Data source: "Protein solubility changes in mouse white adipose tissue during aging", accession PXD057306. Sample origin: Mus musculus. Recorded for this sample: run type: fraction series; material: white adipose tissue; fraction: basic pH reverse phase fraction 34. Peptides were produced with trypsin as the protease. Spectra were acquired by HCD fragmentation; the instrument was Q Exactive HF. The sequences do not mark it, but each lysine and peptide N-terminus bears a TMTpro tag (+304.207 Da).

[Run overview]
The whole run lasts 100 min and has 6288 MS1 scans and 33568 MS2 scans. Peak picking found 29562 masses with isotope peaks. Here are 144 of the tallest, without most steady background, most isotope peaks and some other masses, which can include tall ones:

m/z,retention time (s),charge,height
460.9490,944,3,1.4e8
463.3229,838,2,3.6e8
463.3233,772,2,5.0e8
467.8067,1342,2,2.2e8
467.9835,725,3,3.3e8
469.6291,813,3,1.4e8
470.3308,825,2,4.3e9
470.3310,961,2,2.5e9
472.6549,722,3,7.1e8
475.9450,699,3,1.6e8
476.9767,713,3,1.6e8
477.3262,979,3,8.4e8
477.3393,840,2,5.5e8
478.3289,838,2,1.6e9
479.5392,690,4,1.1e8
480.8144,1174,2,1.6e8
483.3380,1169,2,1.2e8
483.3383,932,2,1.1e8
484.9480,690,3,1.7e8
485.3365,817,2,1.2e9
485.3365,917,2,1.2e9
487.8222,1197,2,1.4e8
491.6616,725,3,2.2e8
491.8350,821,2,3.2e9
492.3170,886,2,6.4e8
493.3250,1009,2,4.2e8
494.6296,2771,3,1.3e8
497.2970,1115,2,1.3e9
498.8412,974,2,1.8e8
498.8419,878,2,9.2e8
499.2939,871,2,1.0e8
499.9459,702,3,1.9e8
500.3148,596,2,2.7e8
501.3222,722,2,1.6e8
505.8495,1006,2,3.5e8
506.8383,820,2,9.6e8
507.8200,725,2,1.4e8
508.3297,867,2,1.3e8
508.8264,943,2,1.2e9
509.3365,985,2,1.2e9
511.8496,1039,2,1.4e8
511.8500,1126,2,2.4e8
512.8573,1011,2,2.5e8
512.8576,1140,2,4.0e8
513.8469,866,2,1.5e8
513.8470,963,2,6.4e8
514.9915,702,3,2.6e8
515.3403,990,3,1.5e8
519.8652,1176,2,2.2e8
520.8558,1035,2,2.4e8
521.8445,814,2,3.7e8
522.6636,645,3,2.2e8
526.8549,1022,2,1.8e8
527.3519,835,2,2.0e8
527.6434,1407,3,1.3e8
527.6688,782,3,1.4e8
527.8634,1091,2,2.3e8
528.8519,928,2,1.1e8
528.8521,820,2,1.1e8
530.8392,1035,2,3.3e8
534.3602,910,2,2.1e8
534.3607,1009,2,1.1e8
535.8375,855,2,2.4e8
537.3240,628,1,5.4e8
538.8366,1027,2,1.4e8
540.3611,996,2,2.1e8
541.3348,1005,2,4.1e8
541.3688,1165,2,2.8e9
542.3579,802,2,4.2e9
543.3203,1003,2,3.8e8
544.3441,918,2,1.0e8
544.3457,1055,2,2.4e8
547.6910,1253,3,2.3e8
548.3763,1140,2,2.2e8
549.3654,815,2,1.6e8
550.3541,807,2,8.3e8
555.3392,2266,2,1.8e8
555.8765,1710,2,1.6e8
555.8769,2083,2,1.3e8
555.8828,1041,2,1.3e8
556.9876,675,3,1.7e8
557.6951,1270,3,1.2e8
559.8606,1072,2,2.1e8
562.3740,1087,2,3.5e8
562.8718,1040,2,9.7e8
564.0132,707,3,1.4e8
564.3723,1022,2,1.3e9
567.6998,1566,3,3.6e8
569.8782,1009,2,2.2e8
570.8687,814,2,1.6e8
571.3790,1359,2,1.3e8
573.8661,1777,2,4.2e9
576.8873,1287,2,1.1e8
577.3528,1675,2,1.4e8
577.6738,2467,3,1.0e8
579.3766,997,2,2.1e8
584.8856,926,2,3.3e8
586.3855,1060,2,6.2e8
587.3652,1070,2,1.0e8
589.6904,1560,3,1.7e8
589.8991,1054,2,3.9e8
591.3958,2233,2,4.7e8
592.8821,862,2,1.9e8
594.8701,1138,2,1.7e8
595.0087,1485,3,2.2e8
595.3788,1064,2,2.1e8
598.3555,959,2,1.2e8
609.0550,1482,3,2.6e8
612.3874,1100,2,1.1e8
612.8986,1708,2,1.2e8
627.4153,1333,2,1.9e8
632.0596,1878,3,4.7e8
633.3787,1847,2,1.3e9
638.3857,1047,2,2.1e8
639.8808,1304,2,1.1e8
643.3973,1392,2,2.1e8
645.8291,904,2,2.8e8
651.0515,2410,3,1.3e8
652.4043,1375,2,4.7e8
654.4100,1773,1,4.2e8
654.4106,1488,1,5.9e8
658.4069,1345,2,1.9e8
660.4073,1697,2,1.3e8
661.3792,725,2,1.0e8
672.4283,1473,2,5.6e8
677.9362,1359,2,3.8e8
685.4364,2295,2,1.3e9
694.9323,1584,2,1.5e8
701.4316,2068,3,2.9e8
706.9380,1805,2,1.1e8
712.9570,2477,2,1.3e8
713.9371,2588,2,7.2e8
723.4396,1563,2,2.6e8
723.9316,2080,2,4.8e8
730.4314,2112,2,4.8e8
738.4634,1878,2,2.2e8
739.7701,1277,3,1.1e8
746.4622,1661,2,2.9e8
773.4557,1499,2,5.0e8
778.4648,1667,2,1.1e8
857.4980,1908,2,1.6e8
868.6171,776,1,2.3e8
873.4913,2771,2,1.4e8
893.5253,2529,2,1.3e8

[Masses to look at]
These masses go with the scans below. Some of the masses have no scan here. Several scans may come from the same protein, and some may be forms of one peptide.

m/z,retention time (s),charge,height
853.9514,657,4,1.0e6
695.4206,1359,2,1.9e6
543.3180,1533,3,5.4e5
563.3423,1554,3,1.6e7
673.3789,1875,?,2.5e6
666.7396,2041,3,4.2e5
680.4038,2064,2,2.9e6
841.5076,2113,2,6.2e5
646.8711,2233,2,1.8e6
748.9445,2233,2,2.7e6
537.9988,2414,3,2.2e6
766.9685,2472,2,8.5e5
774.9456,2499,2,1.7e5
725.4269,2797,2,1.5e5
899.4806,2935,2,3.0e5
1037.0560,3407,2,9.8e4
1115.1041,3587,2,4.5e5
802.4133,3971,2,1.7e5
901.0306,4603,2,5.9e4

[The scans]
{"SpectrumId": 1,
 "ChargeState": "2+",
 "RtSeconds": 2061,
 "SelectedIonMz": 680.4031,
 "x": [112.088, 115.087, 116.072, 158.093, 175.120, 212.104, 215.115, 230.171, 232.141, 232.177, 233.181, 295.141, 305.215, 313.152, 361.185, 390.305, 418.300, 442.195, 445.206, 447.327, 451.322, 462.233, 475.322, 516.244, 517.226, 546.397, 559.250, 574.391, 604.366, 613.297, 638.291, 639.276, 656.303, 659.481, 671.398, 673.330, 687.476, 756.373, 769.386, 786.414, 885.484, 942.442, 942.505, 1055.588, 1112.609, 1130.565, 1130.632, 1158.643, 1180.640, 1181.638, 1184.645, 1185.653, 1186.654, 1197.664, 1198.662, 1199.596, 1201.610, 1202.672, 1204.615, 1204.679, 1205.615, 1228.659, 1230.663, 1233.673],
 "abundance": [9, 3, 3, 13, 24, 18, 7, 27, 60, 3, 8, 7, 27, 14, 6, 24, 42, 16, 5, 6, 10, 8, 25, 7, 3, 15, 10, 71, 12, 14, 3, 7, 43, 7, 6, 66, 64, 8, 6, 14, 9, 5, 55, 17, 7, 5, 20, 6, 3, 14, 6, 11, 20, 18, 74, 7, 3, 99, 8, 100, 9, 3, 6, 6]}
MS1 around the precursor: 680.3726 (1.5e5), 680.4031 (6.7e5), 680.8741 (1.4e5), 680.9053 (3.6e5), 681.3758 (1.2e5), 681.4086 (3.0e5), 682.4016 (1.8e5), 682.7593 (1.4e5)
Suggested sequence: LGVIPNTEGR
Posterior probability: 0.99
Protein: NADPH:adrenodoxin oxidoreductase, mitochondrial (Fdxr, Q61578)
Peak annotations: 175.120 y1 +R, 232.141 y2 +G, 361.185 y3 +E, 462.233 y4 +T, 673.330 y6 +PN, 786.414 y7 +I, 885.484 y8 +V, 942.505 y9 +G, 418.300 b1 +L, 475.322 b2 +G, 574.391 b3 +V, 687.476 b4 +I, 158.093 y1-NH3, 215.115 y2-NH3, 445.206 y4-NH3, 559.250 y5-NH3, 656.303 y6-NH3, 769.386 y7-NH3, 390.305 a1, 447.327 a2, 546.397 a3, 659.481 a4, 671.398 parent-H2O(2+), 212.104 int PN, 295.141 int PNT-H2O, 313.152 int PNT, 442.195 int PNTE, 112.088 immonium R-NH3, 305.215 cleaved tag

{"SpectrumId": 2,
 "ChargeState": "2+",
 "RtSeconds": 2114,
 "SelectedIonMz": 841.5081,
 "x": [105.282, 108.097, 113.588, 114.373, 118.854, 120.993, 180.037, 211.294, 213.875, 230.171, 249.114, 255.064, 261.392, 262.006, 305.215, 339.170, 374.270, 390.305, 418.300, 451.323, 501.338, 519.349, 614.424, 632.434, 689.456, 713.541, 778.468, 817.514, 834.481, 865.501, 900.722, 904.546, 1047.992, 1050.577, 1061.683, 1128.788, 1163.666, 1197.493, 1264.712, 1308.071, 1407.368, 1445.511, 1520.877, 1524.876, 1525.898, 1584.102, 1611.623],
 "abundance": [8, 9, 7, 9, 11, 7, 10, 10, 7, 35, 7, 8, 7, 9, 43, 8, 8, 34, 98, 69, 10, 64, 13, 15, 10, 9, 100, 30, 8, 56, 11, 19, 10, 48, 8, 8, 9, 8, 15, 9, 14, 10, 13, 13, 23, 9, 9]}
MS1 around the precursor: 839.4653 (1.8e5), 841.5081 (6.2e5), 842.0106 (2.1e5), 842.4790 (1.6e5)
Suggested sequence: ITIGQSPTEK
Posterior probability: 0.99
Protein: C-1-tetrahydrofolate synthase, cytoplasmic (Mthfd1, Q922D8)
Peak annotations: 451.323 y1 +K, 778.468 y4 +PTE, 865.501 y5 +S, 1050.577 y7 +GQ, 1163.666 y8 +I, 1264.712 y9 +T, 418.300 b1 +I, 519.349 b2 +T, 632.434 b3 +I, 689.456 b4 +G, 817.514 b5 +Q, 904.546 b6 +S, 501.338 b2-H2O, 614.424 b3-H2O, 390.305 a1, 305.215 cleaved tag

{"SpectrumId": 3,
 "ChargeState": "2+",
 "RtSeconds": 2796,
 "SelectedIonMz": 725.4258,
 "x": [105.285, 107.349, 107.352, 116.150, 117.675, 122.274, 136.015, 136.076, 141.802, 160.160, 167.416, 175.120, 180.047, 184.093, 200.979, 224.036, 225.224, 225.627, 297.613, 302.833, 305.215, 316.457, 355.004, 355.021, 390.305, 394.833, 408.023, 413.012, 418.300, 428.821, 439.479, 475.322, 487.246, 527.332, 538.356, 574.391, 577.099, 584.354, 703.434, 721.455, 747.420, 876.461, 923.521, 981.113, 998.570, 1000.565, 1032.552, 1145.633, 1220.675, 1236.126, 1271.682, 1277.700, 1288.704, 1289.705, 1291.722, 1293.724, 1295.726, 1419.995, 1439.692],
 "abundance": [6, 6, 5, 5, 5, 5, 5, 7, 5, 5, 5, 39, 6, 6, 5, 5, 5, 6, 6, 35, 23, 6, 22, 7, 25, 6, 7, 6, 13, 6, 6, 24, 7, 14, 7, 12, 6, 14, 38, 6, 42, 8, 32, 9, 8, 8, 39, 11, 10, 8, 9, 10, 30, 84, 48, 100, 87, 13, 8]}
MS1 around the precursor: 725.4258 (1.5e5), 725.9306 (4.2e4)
Suggested sequence: LGVEYGPAAIR
Posterior probability: 0.99
Protein: Arginase-2, mitochondrial (Arg2, O08691)
Peak annotations: 175.120 y1 +R, 527.332 y5, 584.354 y6 +G, 747.420 y7 +Y, 876.461 y8 +E, 1032.552 y10 +GV, 418.300 b1 +L, 475.322 b2 +G, 574.391 b3 +V, 703.434 b4 +E, 923.521 b6 +YG, 390.305 a1, 136.076 immonium Y, 305.215 cleaved tag

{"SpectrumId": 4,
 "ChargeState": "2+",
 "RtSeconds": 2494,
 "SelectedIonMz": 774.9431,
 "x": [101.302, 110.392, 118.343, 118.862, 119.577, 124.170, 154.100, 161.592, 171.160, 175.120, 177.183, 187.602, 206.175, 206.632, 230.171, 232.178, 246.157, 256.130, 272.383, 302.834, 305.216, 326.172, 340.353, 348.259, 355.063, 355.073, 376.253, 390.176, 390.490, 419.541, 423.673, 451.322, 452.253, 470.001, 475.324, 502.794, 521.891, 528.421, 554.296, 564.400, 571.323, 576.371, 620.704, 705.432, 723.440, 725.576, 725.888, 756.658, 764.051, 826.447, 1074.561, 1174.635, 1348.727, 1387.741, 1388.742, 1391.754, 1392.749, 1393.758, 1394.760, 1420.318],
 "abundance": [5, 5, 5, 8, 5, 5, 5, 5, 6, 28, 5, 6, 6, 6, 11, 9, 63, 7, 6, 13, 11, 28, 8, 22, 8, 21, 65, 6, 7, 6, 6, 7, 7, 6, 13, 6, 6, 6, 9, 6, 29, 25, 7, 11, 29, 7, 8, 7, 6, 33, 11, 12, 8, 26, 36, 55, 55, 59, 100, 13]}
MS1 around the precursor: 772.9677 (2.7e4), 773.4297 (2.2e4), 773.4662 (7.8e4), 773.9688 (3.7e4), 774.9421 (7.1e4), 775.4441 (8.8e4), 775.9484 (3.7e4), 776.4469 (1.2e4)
Suggested sequence: AVTFPASPVEAR
Posterior probability: 0.99
Protein: Beta-3 adrenergic receptor (Adrb3, P25962)
Peak annotations: 175.120 y1 +R, 246.157 y2 +A, 571.323 y5 +PVE, 826.447 y8 +PAS, 1074.561 y10 +TF, 376.253 b1 +A, 475.324 b2 +V, 576.371 b3 +T, 723.440 b4 +F, 554.296 y5-NH3, 705.432 b4-H2O, 348.259 a1, 256.130 int PAS, 326.172 int PVE, 452.253 int PASPV, 305.216 cleaved tag

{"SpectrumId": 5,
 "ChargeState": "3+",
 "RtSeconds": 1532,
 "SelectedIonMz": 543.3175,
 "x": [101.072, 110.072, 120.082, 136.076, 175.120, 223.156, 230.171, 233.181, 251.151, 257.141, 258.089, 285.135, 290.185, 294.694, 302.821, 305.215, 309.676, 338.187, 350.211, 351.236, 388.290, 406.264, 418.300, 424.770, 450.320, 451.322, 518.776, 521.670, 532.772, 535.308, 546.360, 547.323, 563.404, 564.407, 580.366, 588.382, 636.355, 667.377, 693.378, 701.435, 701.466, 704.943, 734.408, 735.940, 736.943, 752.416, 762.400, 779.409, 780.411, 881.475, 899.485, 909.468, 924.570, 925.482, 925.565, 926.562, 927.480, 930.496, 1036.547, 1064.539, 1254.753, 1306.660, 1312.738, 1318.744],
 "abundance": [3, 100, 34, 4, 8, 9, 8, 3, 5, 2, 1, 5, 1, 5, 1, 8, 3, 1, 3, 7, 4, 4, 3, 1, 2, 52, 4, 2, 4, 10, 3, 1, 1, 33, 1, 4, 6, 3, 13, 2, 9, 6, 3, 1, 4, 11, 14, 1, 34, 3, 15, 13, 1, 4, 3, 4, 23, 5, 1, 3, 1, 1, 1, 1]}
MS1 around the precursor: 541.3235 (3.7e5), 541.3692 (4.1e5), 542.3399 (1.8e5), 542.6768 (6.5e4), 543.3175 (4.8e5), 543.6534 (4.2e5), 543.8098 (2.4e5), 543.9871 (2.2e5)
Suggested sequence: TETGSFHIK
Posterior probability: 0.99
Protein: Integrin beta-4 (Itgb4, A2A863)
Peak annotations: 451.322 y1 +K, 564.407 y2 +I, 701.466 y3 +H, 351.236 y3(2+), 424.770 y4(2+) +F, 547.323 y7(2+) +TGS, 406.264 b1 +T, 535.308 b2 +E, 636.355 b3 +T, 693.378 b4 +G, 780.411 b5 +S, 927.480 b6 +F, 1064.539 b7 +H, 532.772 b7(2+), 762.400 b5-H2O, 909.468 b6-H2O, 752.416 a5, 899.485 a6, 1036.547 a7, 223.156 int HI-CO, 251.151 int HI, 257.141 int FH-CO, 285.135 int FH, 110.072 immonium H, 120.082 immonium F, 305.215 cleaved tag

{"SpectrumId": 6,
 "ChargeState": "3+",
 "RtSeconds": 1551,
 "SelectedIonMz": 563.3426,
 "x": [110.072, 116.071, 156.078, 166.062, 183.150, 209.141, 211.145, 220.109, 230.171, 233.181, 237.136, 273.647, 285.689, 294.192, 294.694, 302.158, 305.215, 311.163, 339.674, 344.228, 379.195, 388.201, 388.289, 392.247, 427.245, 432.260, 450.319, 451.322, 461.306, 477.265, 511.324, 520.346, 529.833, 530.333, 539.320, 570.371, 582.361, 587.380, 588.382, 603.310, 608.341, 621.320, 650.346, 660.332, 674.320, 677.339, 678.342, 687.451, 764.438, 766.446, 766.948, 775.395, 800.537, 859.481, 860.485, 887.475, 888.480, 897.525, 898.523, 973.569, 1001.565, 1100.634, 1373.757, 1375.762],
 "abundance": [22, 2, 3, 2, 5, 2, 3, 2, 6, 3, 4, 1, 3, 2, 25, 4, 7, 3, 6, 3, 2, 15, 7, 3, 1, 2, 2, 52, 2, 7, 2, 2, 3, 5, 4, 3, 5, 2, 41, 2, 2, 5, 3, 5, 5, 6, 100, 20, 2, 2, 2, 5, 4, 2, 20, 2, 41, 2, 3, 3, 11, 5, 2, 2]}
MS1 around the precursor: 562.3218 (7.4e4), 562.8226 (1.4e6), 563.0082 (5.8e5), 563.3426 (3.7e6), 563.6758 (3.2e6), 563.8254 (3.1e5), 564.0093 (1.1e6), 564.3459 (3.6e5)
Suggested sequence: GDSGGPLIVHK
Posterior probability: 0.99
Protein: Complement factor B (Cfb, P04186)
Peak annotations: 451.322 y1 +K, 588.382 y2 +H, 294.694 y2(2+), 687.451 y3 +V, 344.228 y3(2+), 800.537 y4 +I, 477.265 b2 +GD, 621.320 b4 +SG, 678.342 b5 +G, 775.395 b6 +P, 888.480 b7 +L, 1001.565 b8 +I, 1100.634 b9 +V, 570.371 y2-H2O, 603.310 b4-H2O, 660.332 b5-H2O, 650.346 a5, 860.485 a7, 973.569 a8, 183.150 int PL-CO, 209.141 int VH-CO, 211.145 int PL, 237.136 int VH, 110.072 immonium H, 305.215 cleaved tag

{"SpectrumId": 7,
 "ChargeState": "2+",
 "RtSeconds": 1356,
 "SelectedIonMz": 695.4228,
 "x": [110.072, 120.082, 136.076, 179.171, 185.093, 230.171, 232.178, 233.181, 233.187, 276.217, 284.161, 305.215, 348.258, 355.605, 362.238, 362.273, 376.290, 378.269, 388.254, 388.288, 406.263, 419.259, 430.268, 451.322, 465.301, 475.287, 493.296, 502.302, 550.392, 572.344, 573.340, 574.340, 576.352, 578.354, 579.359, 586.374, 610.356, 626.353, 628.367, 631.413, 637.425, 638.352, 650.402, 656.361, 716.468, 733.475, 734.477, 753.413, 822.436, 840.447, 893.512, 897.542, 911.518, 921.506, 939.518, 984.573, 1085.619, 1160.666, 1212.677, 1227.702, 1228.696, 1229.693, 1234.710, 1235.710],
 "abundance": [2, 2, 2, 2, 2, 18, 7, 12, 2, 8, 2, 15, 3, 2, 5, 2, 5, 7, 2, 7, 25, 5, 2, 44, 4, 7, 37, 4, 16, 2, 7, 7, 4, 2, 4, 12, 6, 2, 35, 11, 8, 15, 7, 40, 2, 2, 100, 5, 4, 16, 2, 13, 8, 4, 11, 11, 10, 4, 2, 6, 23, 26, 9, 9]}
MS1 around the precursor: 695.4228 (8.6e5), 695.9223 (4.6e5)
Suggested sequence: TSYPSVK
Posterior probability: 0.99
Protein: Ectonucleoside triphosphate diphosphohydrolase 1 (Entpd1, P55772)
Peak annotations: 451.322 y1 +K, 550.392 y2 +V, 637.425 y3 +S, 734.477 y4 +P, 897.542 y5 +Y, 984.573 y6 +S, 406.263 b1 +T, 493.296 b2 +S, 656.361 b3 +Y, 753.413 b4 +P, 840.447 b5 +S, 939.518 b6 +V, 716.468 y4-H2O, 475.287 b2-H2O, 638.352 b3-H2O, 822.436 b5-H2O, 921.506 b6-H2O, 378.269 a1, 465.301 a2, 628.367 a3, 911.518 a6, 185.093 int PS, 284.161 int PSV, 136.076 immonium Y, 305.215 cleaved tag

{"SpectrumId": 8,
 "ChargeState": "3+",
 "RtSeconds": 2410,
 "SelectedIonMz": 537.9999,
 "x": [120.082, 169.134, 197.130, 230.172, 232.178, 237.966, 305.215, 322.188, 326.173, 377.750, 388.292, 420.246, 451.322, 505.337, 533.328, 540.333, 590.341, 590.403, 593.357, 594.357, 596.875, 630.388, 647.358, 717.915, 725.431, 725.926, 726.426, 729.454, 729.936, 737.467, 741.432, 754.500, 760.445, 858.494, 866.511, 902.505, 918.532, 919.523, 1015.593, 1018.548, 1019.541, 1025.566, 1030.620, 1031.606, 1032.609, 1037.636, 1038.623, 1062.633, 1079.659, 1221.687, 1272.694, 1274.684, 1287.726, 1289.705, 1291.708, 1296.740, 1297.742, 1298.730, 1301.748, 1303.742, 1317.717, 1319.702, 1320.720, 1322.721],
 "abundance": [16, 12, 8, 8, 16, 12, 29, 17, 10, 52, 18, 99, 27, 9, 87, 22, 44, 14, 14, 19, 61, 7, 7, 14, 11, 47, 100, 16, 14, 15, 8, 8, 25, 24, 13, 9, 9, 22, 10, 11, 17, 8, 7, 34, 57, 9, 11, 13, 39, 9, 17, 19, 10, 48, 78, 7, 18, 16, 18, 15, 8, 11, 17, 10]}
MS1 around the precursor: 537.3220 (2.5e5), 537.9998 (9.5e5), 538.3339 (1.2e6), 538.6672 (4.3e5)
Suggested sequence: DIPVEFRK
Posterior probability: 0.99
Protein: Inter-alpha-trypsin inhibitor heavy chain H5 (Itih5, Q8BJD1)
Peak annotations: 451.322 y1 +K, 754.500 y3 +FR, 377.750 y3(2+), 1079.659 y6 +PVE, 540.333 y6(2+), 596.875 y7(2+) +I, 420.246 b1 +D, 533.328 b2 +I, 630.388 b3 +P, 729.454 b4 +V, 858.494 b5 +E, 590.403 y2-NH3, 737.467 y3-NH3, 866.511 y4-NH3, 1062.633 y6-NH3, 505.337 a2, 326.173 int PVE, 120.082 immonium F, 305.215 cleaved tag

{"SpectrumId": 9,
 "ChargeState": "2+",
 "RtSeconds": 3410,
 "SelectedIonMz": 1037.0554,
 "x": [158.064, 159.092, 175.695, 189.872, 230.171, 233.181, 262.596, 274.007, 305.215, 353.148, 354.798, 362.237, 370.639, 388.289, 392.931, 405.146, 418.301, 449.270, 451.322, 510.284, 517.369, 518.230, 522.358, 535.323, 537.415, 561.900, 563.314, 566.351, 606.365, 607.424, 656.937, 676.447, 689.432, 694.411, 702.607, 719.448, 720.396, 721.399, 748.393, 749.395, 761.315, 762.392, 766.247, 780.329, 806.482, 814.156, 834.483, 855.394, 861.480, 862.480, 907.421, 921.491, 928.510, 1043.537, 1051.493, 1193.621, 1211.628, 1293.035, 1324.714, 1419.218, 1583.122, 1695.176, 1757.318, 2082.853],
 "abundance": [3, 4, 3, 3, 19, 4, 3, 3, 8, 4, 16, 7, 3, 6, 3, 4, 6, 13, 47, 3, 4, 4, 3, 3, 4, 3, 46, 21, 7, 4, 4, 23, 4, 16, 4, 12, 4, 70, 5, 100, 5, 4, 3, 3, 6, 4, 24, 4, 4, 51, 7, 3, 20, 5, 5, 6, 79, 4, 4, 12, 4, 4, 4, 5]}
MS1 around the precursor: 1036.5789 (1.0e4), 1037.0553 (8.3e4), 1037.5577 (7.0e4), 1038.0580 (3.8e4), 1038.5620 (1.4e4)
Suggested sequence: GSNWIPADSFQDK
Posterior probability: 0.99
Protein: Beta-mannosidase (Manba, Q8K2I4)
Peak annotations: 451.322 y1 +K, 566.351 y2 +D, 694.411 y3 +Q, 928.510 y5 +SF, 1043.537 y6 +D, 1211.628 y8 +PA, 1324.714 y9 +I, 362.237 b1 +G, 449.270 b2 +S, 563.314 b3 +N, 749.395 b4 +W, 862.480 b5 +I, 1193.621 y8-H2O, 535.323 a3, 721.399 a4, 834.483 a5, 518.230 int PADSF, 159.092 immonium W, 305.215 cleaved tag

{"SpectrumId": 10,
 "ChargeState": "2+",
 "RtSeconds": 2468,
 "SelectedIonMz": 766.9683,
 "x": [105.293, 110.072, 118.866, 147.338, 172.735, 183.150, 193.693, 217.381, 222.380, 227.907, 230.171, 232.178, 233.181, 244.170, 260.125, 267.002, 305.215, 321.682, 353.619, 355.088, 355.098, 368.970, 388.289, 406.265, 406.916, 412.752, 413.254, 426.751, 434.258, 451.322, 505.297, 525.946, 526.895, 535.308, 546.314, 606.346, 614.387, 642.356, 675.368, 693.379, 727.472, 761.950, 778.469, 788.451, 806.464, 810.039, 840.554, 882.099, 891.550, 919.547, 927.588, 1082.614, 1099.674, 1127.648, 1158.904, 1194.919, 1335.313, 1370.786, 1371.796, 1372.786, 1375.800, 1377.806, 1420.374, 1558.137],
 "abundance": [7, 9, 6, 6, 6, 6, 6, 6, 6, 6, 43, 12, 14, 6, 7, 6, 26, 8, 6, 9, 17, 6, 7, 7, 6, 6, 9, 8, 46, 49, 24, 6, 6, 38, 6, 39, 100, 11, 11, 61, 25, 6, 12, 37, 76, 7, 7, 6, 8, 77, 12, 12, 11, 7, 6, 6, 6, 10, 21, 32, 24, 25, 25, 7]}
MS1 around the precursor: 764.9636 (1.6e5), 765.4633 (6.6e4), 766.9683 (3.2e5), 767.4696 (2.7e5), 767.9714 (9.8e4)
Suggested sequence: ETASLIYK
Posterior probability: 0.99
Protein: Gamma-glutamyl hydrolase (Ggh, Q9Z0L8)
Peak annotations: 451.322 y1 +K, 614.387 y2 +Y, 727.472 y3 +I, 840.554 y4 +L, 927.588 y5 +S, 1099.674 y7 +TA, 434.258 b1 +E, 535.308 b2 +T, 606.346 b3 +A, 693.379 b4 +S, 806.464 b5 +L, 919.547 b6 +I, 1082.614 b7 +Y, 675.368 b4-H2O, 788.451 b5-H2O, 406.265 a1, 778.469 a5, 891.550 a6, 260.125 int TAS, 305.215 cleaved tag

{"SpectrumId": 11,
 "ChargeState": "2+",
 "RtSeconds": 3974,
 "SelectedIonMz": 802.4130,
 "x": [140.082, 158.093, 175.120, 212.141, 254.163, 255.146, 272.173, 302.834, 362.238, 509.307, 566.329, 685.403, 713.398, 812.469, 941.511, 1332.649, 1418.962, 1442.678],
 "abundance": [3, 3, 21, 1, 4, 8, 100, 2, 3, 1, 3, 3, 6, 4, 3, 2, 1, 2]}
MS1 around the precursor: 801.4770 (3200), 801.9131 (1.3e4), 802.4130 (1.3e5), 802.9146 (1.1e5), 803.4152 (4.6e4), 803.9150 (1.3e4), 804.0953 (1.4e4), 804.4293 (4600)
Suggested sequence: GFGFVEFEDPR
Posterior probability: 0.99
Protein: Serine/arginine-rich splicing factor 5 (Srsf5, O35326)
Peak annotations: 175.120 y1 +R, 272.173 y2 +P, 362.238 b1 +G, 509.307 b2 +F, 566.329 b3 +G, 713.398 b4 +F, 812.469 b5 +V, 941.511 b6 +E, 1332.649 b9 +FED, 158.093 y1-NH3, 254.163 y2-H2O, 255.146 y2-NH3, 685.403 a4

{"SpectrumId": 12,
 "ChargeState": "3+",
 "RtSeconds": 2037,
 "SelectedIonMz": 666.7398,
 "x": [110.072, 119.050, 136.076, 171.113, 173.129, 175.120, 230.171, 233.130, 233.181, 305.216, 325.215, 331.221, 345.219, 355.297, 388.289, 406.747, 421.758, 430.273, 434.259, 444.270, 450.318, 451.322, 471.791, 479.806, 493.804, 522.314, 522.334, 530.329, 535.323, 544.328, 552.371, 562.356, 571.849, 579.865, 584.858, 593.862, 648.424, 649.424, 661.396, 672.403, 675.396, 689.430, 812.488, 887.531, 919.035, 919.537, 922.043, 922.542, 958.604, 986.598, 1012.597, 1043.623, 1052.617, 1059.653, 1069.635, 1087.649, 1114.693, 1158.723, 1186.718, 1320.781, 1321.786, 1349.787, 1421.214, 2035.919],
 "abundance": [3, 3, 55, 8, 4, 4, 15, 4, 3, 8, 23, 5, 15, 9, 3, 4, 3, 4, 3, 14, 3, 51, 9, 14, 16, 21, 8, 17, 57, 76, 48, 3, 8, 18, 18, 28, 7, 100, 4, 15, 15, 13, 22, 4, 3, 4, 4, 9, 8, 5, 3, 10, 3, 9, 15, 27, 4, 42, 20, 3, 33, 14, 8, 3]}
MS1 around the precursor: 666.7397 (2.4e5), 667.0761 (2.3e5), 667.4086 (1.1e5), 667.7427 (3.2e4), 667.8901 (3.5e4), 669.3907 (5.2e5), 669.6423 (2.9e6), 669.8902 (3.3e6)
Suggested sequence: RVEPTVTVYPTK
Posterior probability: 0.99
Protein: H-2 class II histocompatibility antigen, I-A beta chain (H2-Eb1, P18468) (or a close relative)
Peak annotations: 451.322 y1 +K, 552.371 y2 +T, 649.424 y3 +P, 325.215 y3(2+), 812.488 y4 +Y, 406.747 y4(2+), 1012.597 y6 +TV, 689.430 b3 +RVE, 345.219 b3(2+), 887.531 b5 +PT, 444.270 b5(2+), 986.598 b6 +V, 493.804 b6(2+), 1087.649 b7 +T, 544.328 b7(2+), 1186.718 b8 +V, 593.862 b8(2+), 1349.787 b9 +Y, 675.396 b9(2+), 672.403 b3-NH3, 1069.635 b7-H2O, 535.323 b7-H2O(2+), 584.858 b8-H2O(2+), 958.604 a6, 1059.653 a7, 1158.723 a8, 1321.786 a9, 136.076 immonium Y, 305.216 cleaved tag

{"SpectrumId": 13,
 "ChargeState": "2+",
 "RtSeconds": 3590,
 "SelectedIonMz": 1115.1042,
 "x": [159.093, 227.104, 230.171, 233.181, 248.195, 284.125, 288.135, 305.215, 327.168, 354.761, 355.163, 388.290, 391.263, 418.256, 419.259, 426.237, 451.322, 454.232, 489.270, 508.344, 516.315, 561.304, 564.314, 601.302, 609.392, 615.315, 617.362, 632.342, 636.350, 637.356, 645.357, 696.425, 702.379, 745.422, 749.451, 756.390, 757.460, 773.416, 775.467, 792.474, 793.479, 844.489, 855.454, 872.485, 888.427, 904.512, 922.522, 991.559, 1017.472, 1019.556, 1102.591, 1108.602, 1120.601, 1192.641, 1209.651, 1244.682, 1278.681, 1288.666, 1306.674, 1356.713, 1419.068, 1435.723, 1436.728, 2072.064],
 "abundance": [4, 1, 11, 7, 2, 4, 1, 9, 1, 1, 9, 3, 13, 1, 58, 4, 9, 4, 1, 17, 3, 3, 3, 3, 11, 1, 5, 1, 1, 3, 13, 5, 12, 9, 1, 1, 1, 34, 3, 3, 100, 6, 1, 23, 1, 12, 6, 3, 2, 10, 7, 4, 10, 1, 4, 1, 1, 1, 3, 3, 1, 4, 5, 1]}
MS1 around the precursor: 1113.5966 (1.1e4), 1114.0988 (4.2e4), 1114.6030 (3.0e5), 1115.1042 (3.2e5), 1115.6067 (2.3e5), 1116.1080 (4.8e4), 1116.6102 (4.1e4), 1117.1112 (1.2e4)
Suggested sequence: NPEGAVFTWEPSTGK selected as M+1
Posterior probability: 0.90
Protein: Ig-like domain-containing protein (Q9DCD9)
Peak annotations: 451.322 y1 +K, 508.344 y2 +G, 609.392 y3 +T, 696.425 y4 +S, 793.479 y5 +P, 922.522 y6 +E, 1108.602 y7 +W, 1209.651 y8 +T, 1356.713 y9 +F, 419.259 b1 +N, 516.315 b2 +P, 645.357 b3 +E, 702.379 b4 +G, 773.416 b5 +A, 872.485 b6 +V, 1019.556 b7 +F, 1120.601 b8 +T, 1306.674 b9 +W, 1435.723 b10 +E, 775.467 y5-H2O, 904.512 y6-H2O, 756.390 b5-NH3, 855.454 b6-NH3, 1102.591 b8-H2O, 1288.666 b9-H2O, 391.263 a1, 617.362 a3, 745.422 a5, 844.489 a6, 991.559 a7, 1278.681 a9, 227.104 int PE, 284.125 int PEG, 288.135 int TW, 355.163 int PEGA, 454.232 int PEGAV, 601.302 int PEGAVF, 159.093 immonium W, 305.215 cleaved tag, 1436.728 b10 isotope

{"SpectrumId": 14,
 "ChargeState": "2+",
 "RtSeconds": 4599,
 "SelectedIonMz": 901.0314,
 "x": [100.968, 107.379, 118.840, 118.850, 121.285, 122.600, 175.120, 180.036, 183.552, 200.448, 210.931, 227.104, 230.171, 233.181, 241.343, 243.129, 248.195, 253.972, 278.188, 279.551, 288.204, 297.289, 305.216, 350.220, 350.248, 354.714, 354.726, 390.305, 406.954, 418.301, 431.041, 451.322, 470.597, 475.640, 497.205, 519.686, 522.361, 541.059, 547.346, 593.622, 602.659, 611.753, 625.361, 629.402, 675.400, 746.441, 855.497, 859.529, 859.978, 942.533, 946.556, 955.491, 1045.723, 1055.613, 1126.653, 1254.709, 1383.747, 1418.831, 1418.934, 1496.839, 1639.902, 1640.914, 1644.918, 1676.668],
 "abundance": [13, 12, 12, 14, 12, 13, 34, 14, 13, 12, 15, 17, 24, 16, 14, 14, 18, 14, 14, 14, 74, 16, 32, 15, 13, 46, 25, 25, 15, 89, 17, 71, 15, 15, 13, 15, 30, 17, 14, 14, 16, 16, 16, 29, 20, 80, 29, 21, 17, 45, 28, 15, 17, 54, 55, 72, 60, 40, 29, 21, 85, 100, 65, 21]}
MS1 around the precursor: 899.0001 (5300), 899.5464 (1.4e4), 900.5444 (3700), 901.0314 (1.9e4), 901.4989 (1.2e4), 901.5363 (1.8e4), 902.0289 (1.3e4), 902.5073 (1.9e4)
Suggested sequence: LEQALSPEVLELR
Posterior probability: 0.99
Protein: BolA-like protein 1 (Bola1, Q9D8S9)
Peak annotations: 175.120 y1 +R, 288.204 y2 +L, 629.402 y5 +VLE, 855.497 y7 +PE, 942.533 y8 +S, 1055.613 y9 +L, 1126.653 y10 +A, 1254.709 y11 +Q, 1383.747 y12 +E, 418.301 b1 +L, 547.346 b2 +E, 675.400 b3 +Q, 746.441 b4 +A, 859.529 b5 +L, 946.556 b6 +S, 390.305 a1, 227.104 int PE, 305.216 cleaved tag

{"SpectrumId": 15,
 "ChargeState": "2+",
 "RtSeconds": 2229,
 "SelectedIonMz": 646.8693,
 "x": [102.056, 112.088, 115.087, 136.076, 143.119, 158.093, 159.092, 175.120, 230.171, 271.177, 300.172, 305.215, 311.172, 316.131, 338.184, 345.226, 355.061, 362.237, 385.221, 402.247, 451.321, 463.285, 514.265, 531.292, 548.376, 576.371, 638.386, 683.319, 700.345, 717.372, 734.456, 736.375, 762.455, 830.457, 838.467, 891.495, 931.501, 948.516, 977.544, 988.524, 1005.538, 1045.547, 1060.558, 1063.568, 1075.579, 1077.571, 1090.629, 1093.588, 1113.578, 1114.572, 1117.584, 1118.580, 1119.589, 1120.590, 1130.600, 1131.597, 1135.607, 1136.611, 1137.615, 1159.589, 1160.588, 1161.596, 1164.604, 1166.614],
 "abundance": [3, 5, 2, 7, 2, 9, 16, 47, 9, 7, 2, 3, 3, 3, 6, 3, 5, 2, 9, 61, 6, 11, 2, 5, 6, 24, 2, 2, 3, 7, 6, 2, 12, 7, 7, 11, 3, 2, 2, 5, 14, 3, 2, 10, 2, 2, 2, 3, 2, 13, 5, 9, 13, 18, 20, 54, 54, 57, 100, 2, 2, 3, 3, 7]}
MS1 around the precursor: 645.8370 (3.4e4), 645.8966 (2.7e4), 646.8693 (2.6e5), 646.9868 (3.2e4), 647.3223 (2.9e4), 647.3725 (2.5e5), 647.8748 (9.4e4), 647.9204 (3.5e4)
Suggested sequence: GTLWEGGIR
Posterior probability: 0.99
Protein: Arylsulfatase B (Arsb, P50429)
Peak annotations: 175.120 y1 +R, 345.226 y3 +GI, 402.247 y4 +G, 531.292 y5 +E, 717.372 y6 +W, 830.457 y7 +L, 931.501 y8 +T, 362.237 b1 +G, 463.285 b2 +T, 576.371 b3 +L, 762.455 b4 +W, 891.495 b5 +E, 948.516 b6 +G, 1005.538 b7 +G, 158.093 y1-NH3, 271.177 y2-NH3, 385.221 y4-NH3, 514.265 y5-NH3, 700.345 y6-NH3, 548.376 a3, 734.456 a4, 977.544 a7, 102.056 immonium E, 112.088 immonium R-NH3, 159.092 immonium W, 305.215 cleaved tag

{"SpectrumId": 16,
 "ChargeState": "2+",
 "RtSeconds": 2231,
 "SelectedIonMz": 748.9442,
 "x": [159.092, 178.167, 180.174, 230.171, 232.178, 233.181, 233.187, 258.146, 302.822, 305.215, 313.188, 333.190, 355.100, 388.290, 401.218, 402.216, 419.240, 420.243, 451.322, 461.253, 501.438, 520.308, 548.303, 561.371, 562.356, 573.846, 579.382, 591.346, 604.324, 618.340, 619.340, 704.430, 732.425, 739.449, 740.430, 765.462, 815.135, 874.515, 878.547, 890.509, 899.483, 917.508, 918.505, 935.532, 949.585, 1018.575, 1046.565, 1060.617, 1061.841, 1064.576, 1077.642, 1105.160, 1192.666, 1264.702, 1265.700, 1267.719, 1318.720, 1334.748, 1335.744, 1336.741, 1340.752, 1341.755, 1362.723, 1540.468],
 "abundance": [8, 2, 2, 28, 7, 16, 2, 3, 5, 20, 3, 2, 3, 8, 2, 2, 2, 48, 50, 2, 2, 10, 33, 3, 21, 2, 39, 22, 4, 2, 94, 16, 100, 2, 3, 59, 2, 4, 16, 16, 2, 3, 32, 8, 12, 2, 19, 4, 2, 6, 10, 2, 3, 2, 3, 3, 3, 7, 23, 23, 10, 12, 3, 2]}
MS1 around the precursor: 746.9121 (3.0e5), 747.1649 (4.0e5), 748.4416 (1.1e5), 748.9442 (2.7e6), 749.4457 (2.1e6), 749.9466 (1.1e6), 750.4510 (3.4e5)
Suggested sequence: DQALWQK
Posterior probability: 0.99
Protein: Ectonucleoside triphosphate diphosphohydrolase 1 (Entpd1, P55772)
Peak annotations: 451.322 y1 +K, 579.382 y2 +Q, 765.462 y3 +W, 878.547 y4 +L, 949.585 y5 +A, 1077.642 y6 +Q, 420.243 b1 +D, 548.303 b2 +Q, 619.340 b3 +A, 732.425 b4 +L, 918.505 b5 +W, 1046.565 b6 +Q, 561.371 y2-H2O, 562.356 y2-NH3, 1060.617 y6-NH3, 520.308 a2, 591.346 a3, 704.430 a4, 890.509 a5, 1018.575 a6, 740.430 parent-NH3(2+), 313.188 int QAL, 159.092 immonium W, 305.215 cleaved tag

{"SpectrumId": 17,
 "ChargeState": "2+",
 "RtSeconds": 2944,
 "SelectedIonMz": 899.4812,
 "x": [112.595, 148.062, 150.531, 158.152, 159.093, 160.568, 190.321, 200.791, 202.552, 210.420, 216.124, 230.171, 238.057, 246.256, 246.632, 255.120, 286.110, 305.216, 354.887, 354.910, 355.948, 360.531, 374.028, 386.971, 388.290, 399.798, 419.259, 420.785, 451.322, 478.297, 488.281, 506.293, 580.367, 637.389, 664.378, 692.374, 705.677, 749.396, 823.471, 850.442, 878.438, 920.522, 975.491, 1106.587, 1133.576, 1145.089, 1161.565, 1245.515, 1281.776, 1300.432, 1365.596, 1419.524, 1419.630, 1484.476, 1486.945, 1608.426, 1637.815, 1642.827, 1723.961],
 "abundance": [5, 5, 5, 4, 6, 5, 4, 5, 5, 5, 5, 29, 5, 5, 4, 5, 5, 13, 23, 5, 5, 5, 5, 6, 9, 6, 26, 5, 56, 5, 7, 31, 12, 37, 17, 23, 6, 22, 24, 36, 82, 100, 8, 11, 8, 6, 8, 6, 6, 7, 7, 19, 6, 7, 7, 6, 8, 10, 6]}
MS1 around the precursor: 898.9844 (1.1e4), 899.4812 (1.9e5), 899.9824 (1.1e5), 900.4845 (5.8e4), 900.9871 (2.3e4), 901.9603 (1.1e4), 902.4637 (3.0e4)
Suggested sequence: NSWGEPWGEK
Posterior probability: 0.99
Protein: Cathepsin Z (Ctsz, Q9WUU7)
Peak annotations: 451.322 y1 +K, 580.367 y2 +E, 637.389 y3 +G, 823.471 y4 +W, 920.522 y5 +P, 1106.587 y7 +GE, 419.259 b1 +N, 506.293 b2 +S, 692.374 b3 +W, 749.396 b4 +G, 878.438 b5 +E, 975.491 b6 +P, 1161.565 b7 +W, 488.281 b2-H2O, 478.297 a2, 664.378 a3, 850.442 a5, 1133.576 a7, 159.093 immonium W, 305.216 cleaved tag

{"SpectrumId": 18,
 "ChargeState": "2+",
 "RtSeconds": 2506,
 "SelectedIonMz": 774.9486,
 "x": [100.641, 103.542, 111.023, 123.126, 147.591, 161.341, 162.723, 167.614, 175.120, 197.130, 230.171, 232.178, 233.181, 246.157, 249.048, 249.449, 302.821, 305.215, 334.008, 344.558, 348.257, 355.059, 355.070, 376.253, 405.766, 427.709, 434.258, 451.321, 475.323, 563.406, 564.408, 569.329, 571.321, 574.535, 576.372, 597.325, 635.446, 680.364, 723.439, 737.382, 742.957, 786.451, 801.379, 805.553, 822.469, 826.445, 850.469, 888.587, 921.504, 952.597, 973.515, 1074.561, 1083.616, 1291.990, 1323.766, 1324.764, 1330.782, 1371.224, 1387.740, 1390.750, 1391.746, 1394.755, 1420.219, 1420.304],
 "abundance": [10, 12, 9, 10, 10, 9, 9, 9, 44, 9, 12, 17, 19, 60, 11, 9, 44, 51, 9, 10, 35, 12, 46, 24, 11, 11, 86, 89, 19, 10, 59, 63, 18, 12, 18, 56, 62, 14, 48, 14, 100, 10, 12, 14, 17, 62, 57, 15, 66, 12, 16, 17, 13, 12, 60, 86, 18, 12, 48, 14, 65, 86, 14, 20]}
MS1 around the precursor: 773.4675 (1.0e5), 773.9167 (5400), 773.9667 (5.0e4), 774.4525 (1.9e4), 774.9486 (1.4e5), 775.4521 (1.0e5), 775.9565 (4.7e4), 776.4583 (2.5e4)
The same precursor as scan 4 and at about the same time. The peaks in common include scan 4's b2, b3, b4, y1, y2, y5, y8 and y10.
Suggested sequence: AVTFPASPVEAR
Posterior probability: 0.90
Protein: Beta-3 adrenergic receptor (Adrb3, P25962)
Peak annotations: 175.120 y1 +R, 246.157 y2 +A, 571.321 y5 +PVE, 826.445 y8 +PAS, 973.515 y9 +F, 1074.561 y10 +T, 376.253 b1 +A, 475.323 b2 +V, 576.372 b3 +T, 723.439 b4 +F, 348.257 a1, 305.215 cleaved tag

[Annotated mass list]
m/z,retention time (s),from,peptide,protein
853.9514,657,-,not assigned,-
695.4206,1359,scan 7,TSYPSVK,Entpd1
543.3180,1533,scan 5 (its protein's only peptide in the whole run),TETGSFHIK,Itgb4 (rests on one peptide)
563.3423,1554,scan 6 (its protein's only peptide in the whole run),GDSGGPLIVHK,Cfb (rests on one peptide)
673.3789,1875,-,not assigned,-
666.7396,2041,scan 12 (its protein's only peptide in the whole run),RVEPTVTVYPTK,H2-Eb1 (or a close relative) (rests on one peptide)
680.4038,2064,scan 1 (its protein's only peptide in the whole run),LGVIPNTEGR,Fdxr (rests on one peptide)
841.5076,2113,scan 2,ITIGQSPTEK,Mthfd1
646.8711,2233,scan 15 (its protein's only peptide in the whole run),GTLWEGGIR,Arsb (rests on one peptide)
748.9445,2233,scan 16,DQALWQK,Entpd1
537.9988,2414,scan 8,DIPVEFRK,Itih5
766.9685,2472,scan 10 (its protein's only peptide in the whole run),ETASLIYK,Ggh (rests on one peptide)
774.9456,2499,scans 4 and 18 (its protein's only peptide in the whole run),AVTFPASPVEAR,Adrb3 (rests on one peptide)
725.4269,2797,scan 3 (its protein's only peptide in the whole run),LGVEYGPAAIR,Arg2 (rests on one peptide)
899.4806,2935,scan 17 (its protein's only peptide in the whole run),NSWGEPWGEK,Ctsz (rests on one peptide)
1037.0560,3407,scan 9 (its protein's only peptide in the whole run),GSNWIPADSFQDK,Manba (rests on one peptide)
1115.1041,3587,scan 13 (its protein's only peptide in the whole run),NPEGAVFTWEPSTGK selected as M+1,Ig-like domain-containing protein (Q9DCD9) (rests on one peptide)
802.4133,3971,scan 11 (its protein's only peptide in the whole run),GFGFVEFEDPR,Srsf5 (rests on one peptide)
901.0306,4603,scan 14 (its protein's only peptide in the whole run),LEQALSPEVLELR,Bola1 (rests on one peptide)

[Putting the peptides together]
- Scans 7 and 16: 2 peptides of Ectonucleoside triphosphate diphosphohydrolase 1 (Entpd1, P55772). These scans cover residues 258-264 and 400-406 of its 510 residues.